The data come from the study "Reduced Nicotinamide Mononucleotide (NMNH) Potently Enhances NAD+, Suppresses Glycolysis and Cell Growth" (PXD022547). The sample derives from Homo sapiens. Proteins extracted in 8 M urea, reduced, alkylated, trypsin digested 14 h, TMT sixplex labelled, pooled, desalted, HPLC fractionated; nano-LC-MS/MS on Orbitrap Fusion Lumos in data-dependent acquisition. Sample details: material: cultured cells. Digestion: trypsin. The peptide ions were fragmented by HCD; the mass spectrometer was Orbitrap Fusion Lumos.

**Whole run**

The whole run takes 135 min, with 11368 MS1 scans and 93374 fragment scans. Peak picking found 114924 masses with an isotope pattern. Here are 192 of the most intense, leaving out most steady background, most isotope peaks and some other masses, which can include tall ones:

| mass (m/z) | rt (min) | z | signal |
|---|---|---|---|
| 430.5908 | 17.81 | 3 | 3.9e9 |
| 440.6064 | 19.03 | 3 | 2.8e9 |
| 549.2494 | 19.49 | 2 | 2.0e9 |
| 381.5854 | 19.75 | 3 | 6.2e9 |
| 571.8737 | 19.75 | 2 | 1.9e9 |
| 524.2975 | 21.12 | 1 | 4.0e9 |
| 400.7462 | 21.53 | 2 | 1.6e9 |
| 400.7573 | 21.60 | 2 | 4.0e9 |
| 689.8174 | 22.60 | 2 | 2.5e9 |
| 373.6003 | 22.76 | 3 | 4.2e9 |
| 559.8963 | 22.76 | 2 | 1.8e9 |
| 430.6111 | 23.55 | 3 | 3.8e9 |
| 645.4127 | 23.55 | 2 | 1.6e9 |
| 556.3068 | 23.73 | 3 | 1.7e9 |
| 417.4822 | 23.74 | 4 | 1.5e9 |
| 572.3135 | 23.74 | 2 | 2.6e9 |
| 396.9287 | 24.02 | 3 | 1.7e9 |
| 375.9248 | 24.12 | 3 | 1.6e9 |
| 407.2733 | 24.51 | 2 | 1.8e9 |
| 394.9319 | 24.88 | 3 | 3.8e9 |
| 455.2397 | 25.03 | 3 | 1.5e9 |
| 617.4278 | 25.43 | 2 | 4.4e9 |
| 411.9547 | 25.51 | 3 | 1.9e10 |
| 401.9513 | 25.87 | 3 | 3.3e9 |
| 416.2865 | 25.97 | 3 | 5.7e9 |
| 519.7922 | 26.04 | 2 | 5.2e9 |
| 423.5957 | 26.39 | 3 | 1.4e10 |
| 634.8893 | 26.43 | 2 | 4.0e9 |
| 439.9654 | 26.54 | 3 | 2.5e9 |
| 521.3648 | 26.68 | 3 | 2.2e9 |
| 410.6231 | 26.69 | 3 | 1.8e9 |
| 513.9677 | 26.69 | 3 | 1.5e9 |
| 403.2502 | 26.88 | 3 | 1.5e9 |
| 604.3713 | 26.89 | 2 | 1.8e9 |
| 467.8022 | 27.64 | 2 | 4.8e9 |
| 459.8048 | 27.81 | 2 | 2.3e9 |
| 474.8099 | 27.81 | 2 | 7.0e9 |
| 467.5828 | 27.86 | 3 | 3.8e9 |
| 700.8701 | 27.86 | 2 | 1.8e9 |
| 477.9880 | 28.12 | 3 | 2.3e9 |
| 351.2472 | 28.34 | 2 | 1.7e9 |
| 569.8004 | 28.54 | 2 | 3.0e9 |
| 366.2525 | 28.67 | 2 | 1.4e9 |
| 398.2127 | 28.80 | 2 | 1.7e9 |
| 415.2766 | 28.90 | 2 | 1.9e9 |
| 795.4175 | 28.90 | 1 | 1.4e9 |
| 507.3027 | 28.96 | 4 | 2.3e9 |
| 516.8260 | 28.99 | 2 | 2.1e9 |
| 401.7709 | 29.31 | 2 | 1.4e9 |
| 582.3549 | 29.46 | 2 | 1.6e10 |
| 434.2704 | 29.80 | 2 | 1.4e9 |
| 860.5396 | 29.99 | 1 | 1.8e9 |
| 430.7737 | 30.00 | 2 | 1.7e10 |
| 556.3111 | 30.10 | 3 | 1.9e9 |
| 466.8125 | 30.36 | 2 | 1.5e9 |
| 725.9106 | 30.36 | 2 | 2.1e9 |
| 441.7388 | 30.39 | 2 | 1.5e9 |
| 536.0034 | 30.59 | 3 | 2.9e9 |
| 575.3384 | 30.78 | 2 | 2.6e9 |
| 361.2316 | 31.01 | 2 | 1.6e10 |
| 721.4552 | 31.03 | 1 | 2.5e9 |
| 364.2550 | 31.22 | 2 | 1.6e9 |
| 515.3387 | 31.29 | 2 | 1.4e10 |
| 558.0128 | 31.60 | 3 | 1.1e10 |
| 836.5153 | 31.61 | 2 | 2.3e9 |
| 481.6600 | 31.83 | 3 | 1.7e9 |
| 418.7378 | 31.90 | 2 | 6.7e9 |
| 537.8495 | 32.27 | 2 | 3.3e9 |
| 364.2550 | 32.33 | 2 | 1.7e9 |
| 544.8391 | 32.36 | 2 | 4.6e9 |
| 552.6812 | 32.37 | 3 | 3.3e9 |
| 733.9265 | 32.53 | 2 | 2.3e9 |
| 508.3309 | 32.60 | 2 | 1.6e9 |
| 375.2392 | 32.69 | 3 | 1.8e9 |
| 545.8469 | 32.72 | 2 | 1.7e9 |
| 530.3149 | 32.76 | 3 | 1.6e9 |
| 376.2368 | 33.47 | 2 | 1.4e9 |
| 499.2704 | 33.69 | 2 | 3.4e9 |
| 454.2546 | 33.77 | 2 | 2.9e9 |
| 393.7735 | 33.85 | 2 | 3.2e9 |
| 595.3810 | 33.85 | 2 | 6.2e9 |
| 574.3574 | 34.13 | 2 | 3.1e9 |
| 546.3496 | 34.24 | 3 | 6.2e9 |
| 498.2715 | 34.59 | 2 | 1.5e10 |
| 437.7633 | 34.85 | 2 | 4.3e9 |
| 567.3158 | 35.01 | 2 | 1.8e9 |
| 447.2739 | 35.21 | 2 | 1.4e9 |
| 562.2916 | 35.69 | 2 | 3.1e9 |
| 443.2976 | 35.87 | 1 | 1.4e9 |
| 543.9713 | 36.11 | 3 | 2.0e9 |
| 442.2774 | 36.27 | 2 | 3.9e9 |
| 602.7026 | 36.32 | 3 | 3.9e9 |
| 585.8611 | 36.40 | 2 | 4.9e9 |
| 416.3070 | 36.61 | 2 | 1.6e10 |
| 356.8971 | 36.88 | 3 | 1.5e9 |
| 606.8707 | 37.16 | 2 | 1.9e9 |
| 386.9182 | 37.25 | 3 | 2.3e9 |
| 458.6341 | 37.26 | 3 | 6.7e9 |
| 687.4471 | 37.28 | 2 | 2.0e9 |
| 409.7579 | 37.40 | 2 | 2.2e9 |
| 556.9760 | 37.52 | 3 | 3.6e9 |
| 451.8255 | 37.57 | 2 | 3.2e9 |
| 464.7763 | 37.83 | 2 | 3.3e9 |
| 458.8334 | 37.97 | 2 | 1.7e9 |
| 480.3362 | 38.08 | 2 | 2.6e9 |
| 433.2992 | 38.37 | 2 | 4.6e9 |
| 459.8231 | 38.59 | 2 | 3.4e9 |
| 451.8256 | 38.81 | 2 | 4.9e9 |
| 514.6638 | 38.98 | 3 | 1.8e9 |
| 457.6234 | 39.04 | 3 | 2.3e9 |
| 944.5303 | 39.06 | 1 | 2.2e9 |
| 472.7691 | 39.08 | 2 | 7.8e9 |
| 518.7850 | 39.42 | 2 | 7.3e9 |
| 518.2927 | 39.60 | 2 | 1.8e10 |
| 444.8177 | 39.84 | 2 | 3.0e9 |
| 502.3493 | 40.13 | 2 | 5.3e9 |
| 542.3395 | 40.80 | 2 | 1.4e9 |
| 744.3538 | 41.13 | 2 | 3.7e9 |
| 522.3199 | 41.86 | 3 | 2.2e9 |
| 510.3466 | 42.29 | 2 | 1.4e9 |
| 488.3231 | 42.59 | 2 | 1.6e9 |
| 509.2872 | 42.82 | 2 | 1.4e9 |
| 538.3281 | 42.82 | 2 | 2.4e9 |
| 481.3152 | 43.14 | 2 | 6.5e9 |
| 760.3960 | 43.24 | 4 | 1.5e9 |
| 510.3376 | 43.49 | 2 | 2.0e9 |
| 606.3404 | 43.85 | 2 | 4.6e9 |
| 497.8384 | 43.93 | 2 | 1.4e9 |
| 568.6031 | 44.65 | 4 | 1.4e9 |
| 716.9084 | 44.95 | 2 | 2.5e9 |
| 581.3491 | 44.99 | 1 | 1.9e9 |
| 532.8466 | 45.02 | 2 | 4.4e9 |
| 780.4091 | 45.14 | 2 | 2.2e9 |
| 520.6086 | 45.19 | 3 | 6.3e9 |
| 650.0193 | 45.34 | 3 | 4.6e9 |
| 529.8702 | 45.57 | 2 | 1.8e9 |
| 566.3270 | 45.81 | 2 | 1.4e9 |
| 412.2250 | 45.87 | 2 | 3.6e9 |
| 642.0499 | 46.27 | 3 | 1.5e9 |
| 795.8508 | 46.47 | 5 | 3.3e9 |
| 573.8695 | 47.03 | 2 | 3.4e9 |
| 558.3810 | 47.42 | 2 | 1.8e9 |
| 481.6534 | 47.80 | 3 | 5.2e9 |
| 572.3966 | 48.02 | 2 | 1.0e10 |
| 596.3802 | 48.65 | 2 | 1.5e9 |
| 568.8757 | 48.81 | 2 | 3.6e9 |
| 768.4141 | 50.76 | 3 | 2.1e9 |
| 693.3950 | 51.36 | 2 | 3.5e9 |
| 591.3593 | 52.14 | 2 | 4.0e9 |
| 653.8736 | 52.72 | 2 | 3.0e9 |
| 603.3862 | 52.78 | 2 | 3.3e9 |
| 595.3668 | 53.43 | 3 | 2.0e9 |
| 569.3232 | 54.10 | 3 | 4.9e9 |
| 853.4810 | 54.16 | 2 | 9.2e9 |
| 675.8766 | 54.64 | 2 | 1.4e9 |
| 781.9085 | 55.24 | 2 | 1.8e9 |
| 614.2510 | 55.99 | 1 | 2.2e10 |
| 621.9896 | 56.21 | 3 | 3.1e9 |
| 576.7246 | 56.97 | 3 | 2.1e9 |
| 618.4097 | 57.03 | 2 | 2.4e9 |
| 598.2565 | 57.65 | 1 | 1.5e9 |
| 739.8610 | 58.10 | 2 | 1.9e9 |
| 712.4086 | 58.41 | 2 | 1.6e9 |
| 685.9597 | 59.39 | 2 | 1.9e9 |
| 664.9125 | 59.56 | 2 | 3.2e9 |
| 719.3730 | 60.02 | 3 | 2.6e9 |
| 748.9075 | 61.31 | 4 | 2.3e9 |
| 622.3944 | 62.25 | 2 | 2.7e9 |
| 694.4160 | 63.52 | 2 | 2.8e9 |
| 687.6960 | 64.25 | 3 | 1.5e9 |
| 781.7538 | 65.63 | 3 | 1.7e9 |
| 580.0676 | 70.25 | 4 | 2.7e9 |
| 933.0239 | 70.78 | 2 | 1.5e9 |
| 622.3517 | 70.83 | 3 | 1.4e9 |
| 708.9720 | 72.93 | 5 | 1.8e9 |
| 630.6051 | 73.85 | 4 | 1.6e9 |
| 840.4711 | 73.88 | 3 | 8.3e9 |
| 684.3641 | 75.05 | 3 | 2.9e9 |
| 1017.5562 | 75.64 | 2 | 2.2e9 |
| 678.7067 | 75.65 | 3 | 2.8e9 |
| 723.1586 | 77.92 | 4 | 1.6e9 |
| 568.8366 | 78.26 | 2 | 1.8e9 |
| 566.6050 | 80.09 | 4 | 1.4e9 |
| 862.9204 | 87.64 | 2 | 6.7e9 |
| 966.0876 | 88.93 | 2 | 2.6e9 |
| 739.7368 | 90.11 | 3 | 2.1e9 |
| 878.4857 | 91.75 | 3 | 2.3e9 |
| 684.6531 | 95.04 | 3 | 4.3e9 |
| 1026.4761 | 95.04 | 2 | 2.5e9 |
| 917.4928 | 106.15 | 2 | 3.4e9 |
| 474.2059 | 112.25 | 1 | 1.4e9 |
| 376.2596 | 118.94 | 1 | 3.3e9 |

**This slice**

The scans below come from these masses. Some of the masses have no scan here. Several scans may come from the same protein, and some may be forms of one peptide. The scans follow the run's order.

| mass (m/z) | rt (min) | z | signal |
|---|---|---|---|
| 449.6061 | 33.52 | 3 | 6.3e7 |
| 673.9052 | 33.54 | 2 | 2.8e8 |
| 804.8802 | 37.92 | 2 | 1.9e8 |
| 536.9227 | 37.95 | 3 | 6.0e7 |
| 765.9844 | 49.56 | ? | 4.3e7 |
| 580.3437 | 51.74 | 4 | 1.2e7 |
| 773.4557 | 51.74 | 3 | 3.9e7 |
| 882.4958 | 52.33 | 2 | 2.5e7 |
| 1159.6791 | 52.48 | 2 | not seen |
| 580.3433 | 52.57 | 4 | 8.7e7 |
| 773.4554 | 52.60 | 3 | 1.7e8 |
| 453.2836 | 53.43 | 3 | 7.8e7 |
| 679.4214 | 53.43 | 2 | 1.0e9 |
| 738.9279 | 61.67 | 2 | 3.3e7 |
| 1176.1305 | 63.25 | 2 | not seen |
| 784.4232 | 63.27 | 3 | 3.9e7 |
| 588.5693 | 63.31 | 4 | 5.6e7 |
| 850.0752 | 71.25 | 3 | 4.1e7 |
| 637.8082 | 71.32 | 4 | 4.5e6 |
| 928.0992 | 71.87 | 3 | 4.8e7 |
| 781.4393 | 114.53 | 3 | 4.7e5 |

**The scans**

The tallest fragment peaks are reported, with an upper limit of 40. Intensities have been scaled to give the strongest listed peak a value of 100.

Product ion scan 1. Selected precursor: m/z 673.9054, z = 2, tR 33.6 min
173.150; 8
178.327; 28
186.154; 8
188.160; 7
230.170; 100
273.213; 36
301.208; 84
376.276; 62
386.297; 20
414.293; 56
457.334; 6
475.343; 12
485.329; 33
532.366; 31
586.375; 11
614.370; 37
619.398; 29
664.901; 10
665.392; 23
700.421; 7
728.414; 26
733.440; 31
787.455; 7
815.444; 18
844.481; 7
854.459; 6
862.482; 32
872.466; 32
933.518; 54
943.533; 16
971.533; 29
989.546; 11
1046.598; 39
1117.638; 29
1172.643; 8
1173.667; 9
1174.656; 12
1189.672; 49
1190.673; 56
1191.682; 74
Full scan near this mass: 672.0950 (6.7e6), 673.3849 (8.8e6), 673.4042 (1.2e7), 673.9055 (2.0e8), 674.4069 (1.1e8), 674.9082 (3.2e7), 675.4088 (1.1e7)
Peak labels:
y1 376.276
y2 475.343
y3 532.366
y4 619.398
y5 733.440
y6 862.482
y7 933.518
y8 1046.598
b1 301.208
b2 414.293
b3 485.329
b4 614.370
b5 728.414
b6 815.444
b7 872.466
b8 971.533
y6-18 844.481
b7-18 854.459
a1 273.213
a2 386.297
a3 457.334
a4 586.375
a5 700.421
a6 787.455
precursor-18^2 664.901
precursor-17^2 665.392
whole tag 230.170
Assignment: (tmt)-ALAENSGVK(tmt) 99%

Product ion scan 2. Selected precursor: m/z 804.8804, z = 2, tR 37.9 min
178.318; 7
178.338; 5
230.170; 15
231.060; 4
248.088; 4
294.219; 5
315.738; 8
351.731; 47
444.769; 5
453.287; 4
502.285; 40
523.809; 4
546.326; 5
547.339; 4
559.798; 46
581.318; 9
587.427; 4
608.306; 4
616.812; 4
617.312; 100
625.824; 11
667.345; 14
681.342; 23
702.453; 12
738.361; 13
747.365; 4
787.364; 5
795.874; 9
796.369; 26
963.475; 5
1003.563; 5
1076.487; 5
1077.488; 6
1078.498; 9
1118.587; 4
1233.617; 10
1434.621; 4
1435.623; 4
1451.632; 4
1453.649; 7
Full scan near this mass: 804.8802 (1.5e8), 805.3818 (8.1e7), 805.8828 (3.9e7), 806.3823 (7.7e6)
Peak labels:
y2 248.088
b1 587.427
b2 702.453
b4 1003.563
b4^2 502.285
b5 1118.587
b5^2 559.798
b6 1233.617
b6^2 617.312
b7^2 681.342
b8^2 738.361
y2-17 231.060
b6-18^2 608.306
precursor-18^2 795.874
precursor-17^2 796.369
whole tag 230.170
Assignment: (tmt)-K(tmt)DWDDDQND 99%

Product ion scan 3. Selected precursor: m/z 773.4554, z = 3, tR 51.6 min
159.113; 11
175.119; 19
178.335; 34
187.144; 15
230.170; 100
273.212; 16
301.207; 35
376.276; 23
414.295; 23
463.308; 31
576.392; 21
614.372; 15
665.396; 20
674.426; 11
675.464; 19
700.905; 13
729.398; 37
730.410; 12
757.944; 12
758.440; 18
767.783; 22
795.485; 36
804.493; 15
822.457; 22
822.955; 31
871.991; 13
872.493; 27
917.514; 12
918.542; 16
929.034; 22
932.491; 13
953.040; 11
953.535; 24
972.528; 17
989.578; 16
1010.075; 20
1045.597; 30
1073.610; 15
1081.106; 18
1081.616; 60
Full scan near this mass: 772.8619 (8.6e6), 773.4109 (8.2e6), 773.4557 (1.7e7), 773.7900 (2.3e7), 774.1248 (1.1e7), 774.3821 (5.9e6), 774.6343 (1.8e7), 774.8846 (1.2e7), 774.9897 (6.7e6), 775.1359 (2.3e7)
Relative to scan 1, this peptide measures about 971.55 Da heavier. Shared peaks include that scan's b1, b2, b4 and y1.
Peak labels:
y1 376.276
y2 463.308
y3 576.392
y4 675.464
y5 804.493
y6 918.542
y7 989.578
y11^2 795.485
y13^2 917.514
y14^2 953.040
b1 301.207
b2 414.295
b4 614.372
b5 729.398
b8 972.528
b9^2 665.396
b10^2 700.905
b11^2 757.944
b12^2 822.457
b13^2 871.991
a1 273.212
precursor-17^3 767.783
whole tag 230.170
b11^2 13C 758.440
b12^2 13C 822.955
b13^2 13C 872.493
y14^2 13C 953.535
Assignment: (tmt)-ALAEN(deam)SGVK(tmt)ANEVISK(tmt) 99%

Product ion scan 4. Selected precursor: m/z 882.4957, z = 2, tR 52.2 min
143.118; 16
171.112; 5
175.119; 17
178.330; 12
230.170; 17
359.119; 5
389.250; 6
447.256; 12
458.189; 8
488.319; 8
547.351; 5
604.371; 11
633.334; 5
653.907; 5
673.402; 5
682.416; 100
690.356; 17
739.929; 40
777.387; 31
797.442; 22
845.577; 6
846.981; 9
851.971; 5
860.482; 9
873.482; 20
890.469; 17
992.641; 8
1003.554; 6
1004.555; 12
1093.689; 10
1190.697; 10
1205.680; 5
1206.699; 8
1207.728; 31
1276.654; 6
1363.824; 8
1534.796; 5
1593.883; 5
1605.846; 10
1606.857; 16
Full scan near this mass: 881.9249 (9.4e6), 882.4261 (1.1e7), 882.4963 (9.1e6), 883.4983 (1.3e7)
Peak labels:
y1 175.119
y3 389.250
y4 488.319
y5 845.577
y6 992.641
y7 1093.689
y7^2 547.351
y8 1207.728
y8^2 604.371
y9^2 653.907
y10 1363.824
y10^2 682.416
y11^2 739.929
y12 1593.883
y12^2 797.442
y13^2 846.981
b2 171.112
b5 458.189
y8-17 1190.697
y10-18^2 673.402
a2 143.118
precursor-18^2 873.482
whole tag 230.170
Assignment: AVDDGVNTFK(tmt)VLTR 99%

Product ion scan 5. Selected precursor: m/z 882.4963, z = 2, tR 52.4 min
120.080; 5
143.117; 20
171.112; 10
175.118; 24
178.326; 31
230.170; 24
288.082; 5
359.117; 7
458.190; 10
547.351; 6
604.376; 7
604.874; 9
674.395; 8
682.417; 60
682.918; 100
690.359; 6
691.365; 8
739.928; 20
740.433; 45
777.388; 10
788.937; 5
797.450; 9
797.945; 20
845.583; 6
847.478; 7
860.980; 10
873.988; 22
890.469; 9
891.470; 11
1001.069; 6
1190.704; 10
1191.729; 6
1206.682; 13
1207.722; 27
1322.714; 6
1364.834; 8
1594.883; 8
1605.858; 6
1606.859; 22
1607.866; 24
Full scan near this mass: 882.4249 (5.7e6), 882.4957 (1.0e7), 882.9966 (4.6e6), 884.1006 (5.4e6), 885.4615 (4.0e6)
The same precursor as scan 4 and at about the same time. Shared peaks include that scan's y1, y5, y7^2, y8, y8^2, y10^2, y11^2 and y12^2.
Peak labels:
y1 175.118
y5 845.583
y7^2 547.351
y8 1207.722
y8^2 604.376
y10^2 682.417
y11^2 739.928
y12^2 797.450
b2 171.112
b5 458.190
y8-17 1190.704
y12-17^2 788.937
a2 143.117
precursor-17^2 873.988
int DDG 288.082
Imm-F 120.080
whole tag 230.170
y8^2 13C 604.874
y10^2 13C 682.918
Assignment: AVDDGVNTFK(tmt)VLTR 99%

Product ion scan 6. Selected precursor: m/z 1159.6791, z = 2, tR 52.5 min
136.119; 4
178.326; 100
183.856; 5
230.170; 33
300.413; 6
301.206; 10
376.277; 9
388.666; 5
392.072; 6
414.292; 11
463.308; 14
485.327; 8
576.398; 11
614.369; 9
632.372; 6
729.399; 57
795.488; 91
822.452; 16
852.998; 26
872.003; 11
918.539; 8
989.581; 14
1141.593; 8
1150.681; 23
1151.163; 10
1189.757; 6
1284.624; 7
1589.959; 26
Same neutral mass as scan 3, at another charge. Recurring here: that scan's b12^2, b13^2, y1, y2, y3, y6, y7 and y11^2.
Peak labels:
y1 376.277
y2 463.308
y3 576.398
y6 918.539
y7 989.581
y11 1589.959
y11^2 795.488
y12^2 852.998
b1 301.206
b2 414.292
b3 485.327
b4 614.369
b5 729.399
b12^2 822.452
b13^2 872.003
precursor-18^2 1150.681
precursor-17^2 1151.163
whole tag 230.170
Assignment: (tmt)-ALAEN(deam)SGVK(tmt)ANEVISK(tmt) 99%

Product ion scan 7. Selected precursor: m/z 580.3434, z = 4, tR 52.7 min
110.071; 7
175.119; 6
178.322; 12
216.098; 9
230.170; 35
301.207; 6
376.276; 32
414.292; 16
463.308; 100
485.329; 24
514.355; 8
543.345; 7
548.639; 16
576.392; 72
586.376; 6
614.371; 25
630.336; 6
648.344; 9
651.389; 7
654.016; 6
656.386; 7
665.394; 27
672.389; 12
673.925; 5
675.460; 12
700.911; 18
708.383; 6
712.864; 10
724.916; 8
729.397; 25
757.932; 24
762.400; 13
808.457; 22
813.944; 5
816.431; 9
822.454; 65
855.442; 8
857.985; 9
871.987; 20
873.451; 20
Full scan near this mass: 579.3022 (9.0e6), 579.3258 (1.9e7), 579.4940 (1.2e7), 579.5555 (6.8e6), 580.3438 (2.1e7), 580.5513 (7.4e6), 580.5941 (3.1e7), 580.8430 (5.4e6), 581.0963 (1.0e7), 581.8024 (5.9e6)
The same neutral mass as scan 3, in a different charge state. The peaks in common include scan 3's b10^2, b11^2, b12^2, b13^2, y1, y2, y3 and y4.
Peak labels:
y1 376.276
y2 463.308
y3 576.392
y4 675.460
y8^2 673.925
b1 301.207
b2 414.292
b3 485.329
b4 614.371
b5 729.397
b6 816.431
b7 873.451
b9^2 665.394
b10^2 700.911
b11^2 757.932
b12^2 822.454
b13^2 871.987
b7-18 855.442
b9-18^2 656.386
b12-17^2 813.944
a4 586.376
int GVK(tmt) 514.355
int K(tmt)AN 543.345
int K(tmt)ANE 672.389
whole tag 230.170
Assignment: (tmt)-ALAEN(deam)SGVK(tmt)ANEVISK(tmt) 99%

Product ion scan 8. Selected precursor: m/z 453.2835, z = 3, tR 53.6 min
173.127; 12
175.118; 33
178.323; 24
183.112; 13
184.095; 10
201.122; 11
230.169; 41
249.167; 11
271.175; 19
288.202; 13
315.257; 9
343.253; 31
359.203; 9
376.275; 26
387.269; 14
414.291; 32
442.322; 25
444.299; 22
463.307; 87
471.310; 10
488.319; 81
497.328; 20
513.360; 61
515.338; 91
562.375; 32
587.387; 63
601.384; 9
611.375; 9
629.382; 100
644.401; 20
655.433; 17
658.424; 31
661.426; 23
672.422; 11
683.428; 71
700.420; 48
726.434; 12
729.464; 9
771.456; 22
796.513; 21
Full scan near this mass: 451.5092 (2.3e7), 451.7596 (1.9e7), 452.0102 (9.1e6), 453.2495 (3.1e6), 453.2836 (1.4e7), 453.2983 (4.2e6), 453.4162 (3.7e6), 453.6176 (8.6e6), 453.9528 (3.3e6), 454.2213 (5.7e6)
Peak labels:
y1 175.118
y2 288.202
y3 387.269
y4 488.319
y5 587.387
y6 658.424
y7 729.464
b1 343.253
b2 414.291
b3 515.338
b4 629.382
b5 700.420
b6 771.456
y2-17 271.175
b3-18 497.328
b4-18 611.375
a1 315.257
a4 601.384
a5 672.422
int VT-28 173.127
int VT-18 183.112
int VT 201.122
whole tag 230.169
Assignment: (tmt)-LATNAAVTVLR 99%

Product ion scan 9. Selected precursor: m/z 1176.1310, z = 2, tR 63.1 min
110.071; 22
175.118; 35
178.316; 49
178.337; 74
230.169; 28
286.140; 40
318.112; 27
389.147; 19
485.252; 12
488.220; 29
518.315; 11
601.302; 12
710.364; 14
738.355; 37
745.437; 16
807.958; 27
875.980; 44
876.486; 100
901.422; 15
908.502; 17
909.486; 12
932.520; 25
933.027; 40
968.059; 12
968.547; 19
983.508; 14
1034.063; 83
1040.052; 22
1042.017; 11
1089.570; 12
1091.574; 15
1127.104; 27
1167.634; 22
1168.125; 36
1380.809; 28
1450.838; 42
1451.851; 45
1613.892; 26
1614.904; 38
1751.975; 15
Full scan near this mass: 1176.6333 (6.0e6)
Peak labels:
y1 175.118
y4 518.315
y6 745.437
y7 908.502
y10 1450.838
y11 1613.892
y12^2 875.980
y13^2 932.520
y14^2 968.059
b3 286.140
b5 488.220
b6 601.302
b7 738.355
b8 901.422
a7 710.364
precursor-17^2 1167.634
int ADM 318.112
int ADMA 389.147
int ALHY 485.252
Imm-H 110.071
whole tag 230.169
y13^2 13C 933.027
y10 13C 1451.851
y11 13C 1614.904
Assignment: VADMALHYANK(tmt)YNIMLVR 99%

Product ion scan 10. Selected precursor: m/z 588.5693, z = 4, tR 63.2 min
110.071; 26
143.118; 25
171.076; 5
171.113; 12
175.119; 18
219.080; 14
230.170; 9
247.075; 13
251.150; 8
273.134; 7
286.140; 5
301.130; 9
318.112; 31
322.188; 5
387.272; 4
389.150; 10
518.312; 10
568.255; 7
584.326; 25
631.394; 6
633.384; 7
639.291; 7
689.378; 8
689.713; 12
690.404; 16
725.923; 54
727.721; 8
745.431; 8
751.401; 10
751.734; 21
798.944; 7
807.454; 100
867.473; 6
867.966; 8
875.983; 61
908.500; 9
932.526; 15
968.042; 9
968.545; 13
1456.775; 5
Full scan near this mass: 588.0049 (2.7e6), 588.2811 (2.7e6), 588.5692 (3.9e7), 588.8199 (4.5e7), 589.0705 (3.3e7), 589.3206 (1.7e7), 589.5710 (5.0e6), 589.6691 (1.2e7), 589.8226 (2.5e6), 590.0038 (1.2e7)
Same neutral mass as scan 9, at another charge and at about the same time. Shared peaks include that scan's b3, y1, y4, y6, y7, y12^2, y13^2 and y14^2.
Peak labels:
y1 175.119
y3 387.272
y4 518.312
y5 631.394
y6 745.431
y7 908.500
y8^2 633.384
y9^2 690.404
y10^2 725.923
y11^2 807.454
y12^2 875.983
y12^3 584.326
y13^2 932.526
y14^2 968.042
y15^3 689.378
y16^3 727.721
y17^3 751.401
b2 171.113
b3 286.140
y11-17^2 798.944
y12-17^2 867.473
a2 143.118
int DM-28 219.080
int DM 247.075
int LH 251.150
int HY-28 273.134
int HY 301.130
int ADM 318.112
int ALH 322.188
int ADMA 389.150
Imm-H 110.071
whole tag 230.170
y15^3 13C 689.713
y17^3 13C 751.734
y14^2 13C 968.545
Assignment: VADMALHYANK(tmt)YNIMLVR 99%

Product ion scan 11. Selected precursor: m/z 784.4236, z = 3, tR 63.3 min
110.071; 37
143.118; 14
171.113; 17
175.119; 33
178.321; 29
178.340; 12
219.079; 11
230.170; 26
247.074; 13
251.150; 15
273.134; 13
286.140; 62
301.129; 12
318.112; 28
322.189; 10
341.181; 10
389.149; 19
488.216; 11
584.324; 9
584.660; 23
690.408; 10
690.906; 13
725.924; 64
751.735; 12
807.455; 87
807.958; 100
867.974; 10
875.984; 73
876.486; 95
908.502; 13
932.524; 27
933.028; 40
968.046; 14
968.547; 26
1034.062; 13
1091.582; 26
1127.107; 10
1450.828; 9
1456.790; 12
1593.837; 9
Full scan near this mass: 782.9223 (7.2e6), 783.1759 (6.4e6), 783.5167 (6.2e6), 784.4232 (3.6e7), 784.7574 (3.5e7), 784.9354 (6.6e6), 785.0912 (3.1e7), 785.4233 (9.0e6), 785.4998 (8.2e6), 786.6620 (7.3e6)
Same neutral mass as scan 10, at another charge and at about the same time. The peaks in common include that scan's y1, y7, y9^2, y10^2, y11^2, y12^2, y13^2 and y14^2.
Peak labels:
y1 175.119
y7 908.502
y9^2 690.408
y10 1450.828
y10^2 725.924
y11^2 807.455
y12^2 875.984
y13^2 932.524
y14^2 968.046
b2 171.113
b3 286.140
b5 488.216
a2 143.118
int DM-28 219.079
int DM 247.074
int LH 251.150
int HY-28 273.134
int HY 301.129
int ADM 318.112
int ALH 322.189
int ADMA 389.149
Imm-H 110.071
whole tag 230.170
y9^2 13C 690.906
y11^2 13C 807.958
y12^2 13C 876.486
y13^2 13C 933.028
y14^2 13C 968.547
Assignment: VADMALHYANK(tmt)YNIMLVR 99%

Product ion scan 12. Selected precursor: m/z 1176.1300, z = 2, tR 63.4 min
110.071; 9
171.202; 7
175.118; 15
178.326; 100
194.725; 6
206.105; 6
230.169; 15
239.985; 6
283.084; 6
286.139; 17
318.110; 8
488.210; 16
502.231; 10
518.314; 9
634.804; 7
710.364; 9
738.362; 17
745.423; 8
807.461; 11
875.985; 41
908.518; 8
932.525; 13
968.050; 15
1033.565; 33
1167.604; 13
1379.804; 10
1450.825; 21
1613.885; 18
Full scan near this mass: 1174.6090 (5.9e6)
Same precursor as scan 9 and at about the same time. Recurring here: scan 9's y1, y4, y7, y10, y11, y12^2, y13^2 and y14^2.
Peak labels:
y1 175.118
y4 518.314
y7 908.518
y9 1379.804
y10 1450.825
y11 1613.885
y11^2 807.461
y12^2 875.985
y13^2 932.525
y14^2 968.050
y15^2 1033.565
b3 286.139
b5 488.210
b7 738.362
a7 710.364
precursor-17^2 1167.604
int ADM 318.110
Imm-H 110.071
whole tag 230.169
Assignment: VADMALHYANK(tmt)YNIMLVR 99%

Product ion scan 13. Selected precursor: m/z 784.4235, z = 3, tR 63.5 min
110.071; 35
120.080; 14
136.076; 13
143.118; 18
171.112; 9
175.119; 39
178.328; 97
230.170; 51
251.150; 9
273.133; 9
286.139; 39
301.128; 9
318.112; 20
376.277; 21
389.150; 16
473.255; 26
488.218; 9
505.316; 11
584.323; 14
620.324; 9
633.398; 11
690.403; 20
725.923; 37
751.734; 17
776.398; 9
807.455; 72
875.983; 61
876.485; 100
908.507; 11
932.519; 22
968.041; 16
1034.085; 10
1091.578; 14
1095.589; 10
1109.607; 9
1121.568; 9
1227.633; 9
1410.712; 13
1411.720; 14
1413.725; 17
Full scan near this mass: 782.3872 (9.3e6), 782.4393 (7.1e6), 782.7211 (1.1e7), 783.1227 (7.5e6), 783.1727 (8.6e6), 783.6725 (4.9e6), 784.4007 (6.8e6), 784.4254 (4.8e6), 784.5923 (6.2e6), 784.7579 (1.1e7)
The same precursor as scan 11 and at about the same time. Recurring here: that scan's y1, y7, y9^2, y10^2, y11^2, y12^2, y13^2 and y14^2.
Peak labels:
y1 175.119
y7 908.507
y9^2 690.403
y10^2 725.923
y11^2 807.455
y12^2 875.983
y13^2 932.519
y14^2 968.041
b2 171.112
b3 286.139
b5 488.218
a2 143.118
int LH 251.150
int HY-28 273.133
int HY 301.128
int ADM 318.112
int ADMA 389.150
Imm-H 110.071
Imm-Y 136.076
whole tag 230.170
y12^2 13C 876.485
Assignment: VADMALHYANK(tmt)YNIMLVR 99%

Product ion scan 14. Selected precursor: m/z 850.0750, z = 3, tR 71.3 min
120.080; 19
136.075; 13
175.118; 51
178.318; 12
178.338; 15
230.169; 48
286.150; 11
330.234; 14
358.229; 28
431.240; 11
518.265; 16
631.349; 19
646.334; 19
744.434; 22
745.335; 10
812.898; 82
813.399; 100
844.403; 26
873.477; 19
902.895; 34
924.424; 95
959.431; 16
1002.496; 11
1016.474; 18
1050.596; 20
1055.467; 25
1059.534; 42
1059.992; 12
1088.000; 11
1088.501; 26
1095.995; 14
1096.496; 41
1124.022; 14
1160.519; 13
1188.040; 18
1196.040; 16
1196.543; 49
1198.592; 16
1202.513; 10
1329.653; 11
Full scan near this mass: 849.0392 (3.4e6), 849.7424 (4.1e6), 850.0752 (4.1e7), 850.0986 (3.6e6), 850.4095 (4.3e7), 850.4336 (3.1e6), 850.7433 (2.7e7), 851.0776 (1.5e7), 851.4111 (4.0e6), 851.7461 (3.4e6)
Peak labels:
y1 175.118
y4 431.240
y5 518.265
y6 631.349
y7 744.434
y8 873.477
y10 1059.534
y14^2 812.898
y19^2 1095.995
b1 358.229
b4 646.334
b6 924.424
b7 1055.467
b8 1202.513
b10^2 745.335
b13^2 902.895
b14^2 959.431
b17^2 1088.000
y2-17 286.150
y12-17 1329.653
a1 330.234
precursor-17^3 844.403
Imm-F 120.080
Imm-Y 136.075
whole tag 230.169
y14^2 13C 813.399
b17^2 13C 1088.501
Assignment: (tmt)-QSNSYDMFMRGEEILSGAQR 99%

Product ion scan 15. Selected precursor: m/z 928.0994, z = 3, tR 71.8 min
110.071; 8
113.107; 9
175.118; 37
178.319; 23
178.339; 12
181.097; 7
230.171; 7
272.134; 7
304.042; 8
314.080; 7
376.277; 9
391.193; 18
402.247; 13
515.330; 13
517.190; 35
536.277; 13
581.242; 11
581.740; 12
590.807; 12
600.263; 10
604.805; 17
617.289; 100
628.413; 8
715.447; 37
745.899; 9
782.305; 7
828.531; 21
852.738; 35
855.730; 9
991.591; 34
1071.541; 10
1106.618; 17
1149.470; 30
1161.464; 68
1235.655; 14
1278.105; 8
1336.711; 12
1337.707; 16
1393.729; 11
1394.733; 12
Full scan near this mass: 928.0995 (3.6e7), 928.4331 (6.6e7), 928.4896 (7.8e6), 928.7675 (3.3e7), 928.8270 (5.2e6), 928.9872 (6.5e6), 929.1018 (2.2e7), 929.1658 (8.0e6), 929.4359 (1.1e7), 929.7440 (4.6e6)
Peak labels: nothing assigned
Assignment: not identified

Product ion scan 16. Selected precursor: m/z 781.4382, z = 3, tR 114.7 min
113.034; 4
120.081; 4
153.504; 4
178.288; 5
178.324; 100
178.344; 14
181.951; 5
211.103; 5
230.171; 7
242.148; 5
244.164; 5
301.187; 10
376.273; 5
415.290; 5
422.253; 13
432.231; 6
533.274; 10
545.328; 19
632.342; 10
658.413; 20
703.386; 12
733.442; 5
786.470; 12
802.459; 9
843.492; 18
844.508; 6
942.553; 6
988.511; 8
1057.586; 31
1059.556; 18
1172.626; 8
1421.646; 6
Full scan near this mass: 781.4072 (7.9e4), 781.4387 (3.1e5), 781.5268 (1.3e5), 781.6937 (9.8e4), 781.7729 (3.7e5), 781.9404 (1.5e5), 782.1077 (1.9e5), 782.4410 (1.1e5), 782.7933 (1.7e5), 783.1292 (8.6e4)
Peak labels: nothing assigned
Assignment: unidentified

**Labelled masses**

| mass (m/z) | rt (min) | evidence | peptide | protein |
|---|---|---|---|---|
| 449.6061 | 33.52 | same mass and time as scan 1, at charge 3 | (tmt)-ALAENSGVK(tmt) | CCT8 |
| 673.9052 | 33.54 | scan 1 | (tmt)-ALAENSGVK(tmt) | CCT8 |
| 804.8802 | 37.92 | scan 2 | (tmt)-K(tmt)DWDDDQND | CCT8 |
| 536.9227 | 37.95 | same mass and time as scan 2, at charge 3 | (tmt)-K(tmt)DWDDDQND | CCT8 |
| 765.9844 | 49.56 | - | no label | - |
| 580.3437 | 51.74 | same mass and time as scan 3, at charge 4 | (tmt)-ALAEN(deam)SGVK(tmt)ANEVISK(tmt) | CCT8 |
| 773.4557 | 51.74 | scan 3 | (tmt)-ALAEN(deam)SGVK(tmt)ANEVISK(tmt) | CCT8 |
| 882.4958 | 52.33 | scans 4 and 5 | AVDDGVNTFK(tmt)VLTR | CCT8 |
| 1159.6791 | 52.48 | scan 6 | (tmt)-ALAEN(deam)SGVK(tmt)ANEVISK(tmt) | CCT8 |
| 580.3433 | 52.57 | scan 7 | (tmt)-ALAEN(deam)SGVK(tmt)ANEVISK(tmt) | CCT8 |
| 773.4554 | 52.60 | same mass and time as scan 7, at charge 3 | (tmt)-ALAEN(deam)SGVK(tmt)ANEVISK(tmt) | CCT8 |
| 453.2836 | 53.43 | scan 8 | (tmt)-LATNAAVTVLR | CCT8 |
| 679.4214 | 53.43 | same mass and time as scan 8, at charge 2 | (tmt)-LATNAAVTVLR | CCT8 |
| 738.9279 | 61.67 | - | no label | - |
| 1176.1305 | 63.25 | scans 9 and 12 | VADMALHYANK(tmt)YNIMLVR | CCT8 |
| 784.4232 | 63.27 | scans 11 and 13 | VADMALHYANK(tmt)YNIMLVR | CCT8 |
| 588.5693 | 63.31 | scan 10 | VADMALHYANK(tmt)YNIMLVR | CCT8 |
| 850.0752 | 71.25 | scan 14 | (tmt)-QSNSYDMFMRGEEILSGAQR | DARS1 |
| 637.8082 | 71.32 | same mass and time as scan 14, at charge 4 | (tmt)-QSNSYDMFMRGEEILSGAQR | DARS1 |
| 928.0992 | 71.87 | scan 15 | no label | - |
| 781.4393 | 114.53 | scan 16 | no label | - |

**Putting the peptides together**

- Scans 1, 2, 3, 4, 5, 6, 7, 8, 9, 10, 11, 12 and 13: 6 peptides of T-complex protein 1 subunit theta (CCT8, P50990). These scans cover residues 297-314, 391-404, 451-466, 510-520 and 540-548 of its 548 residues.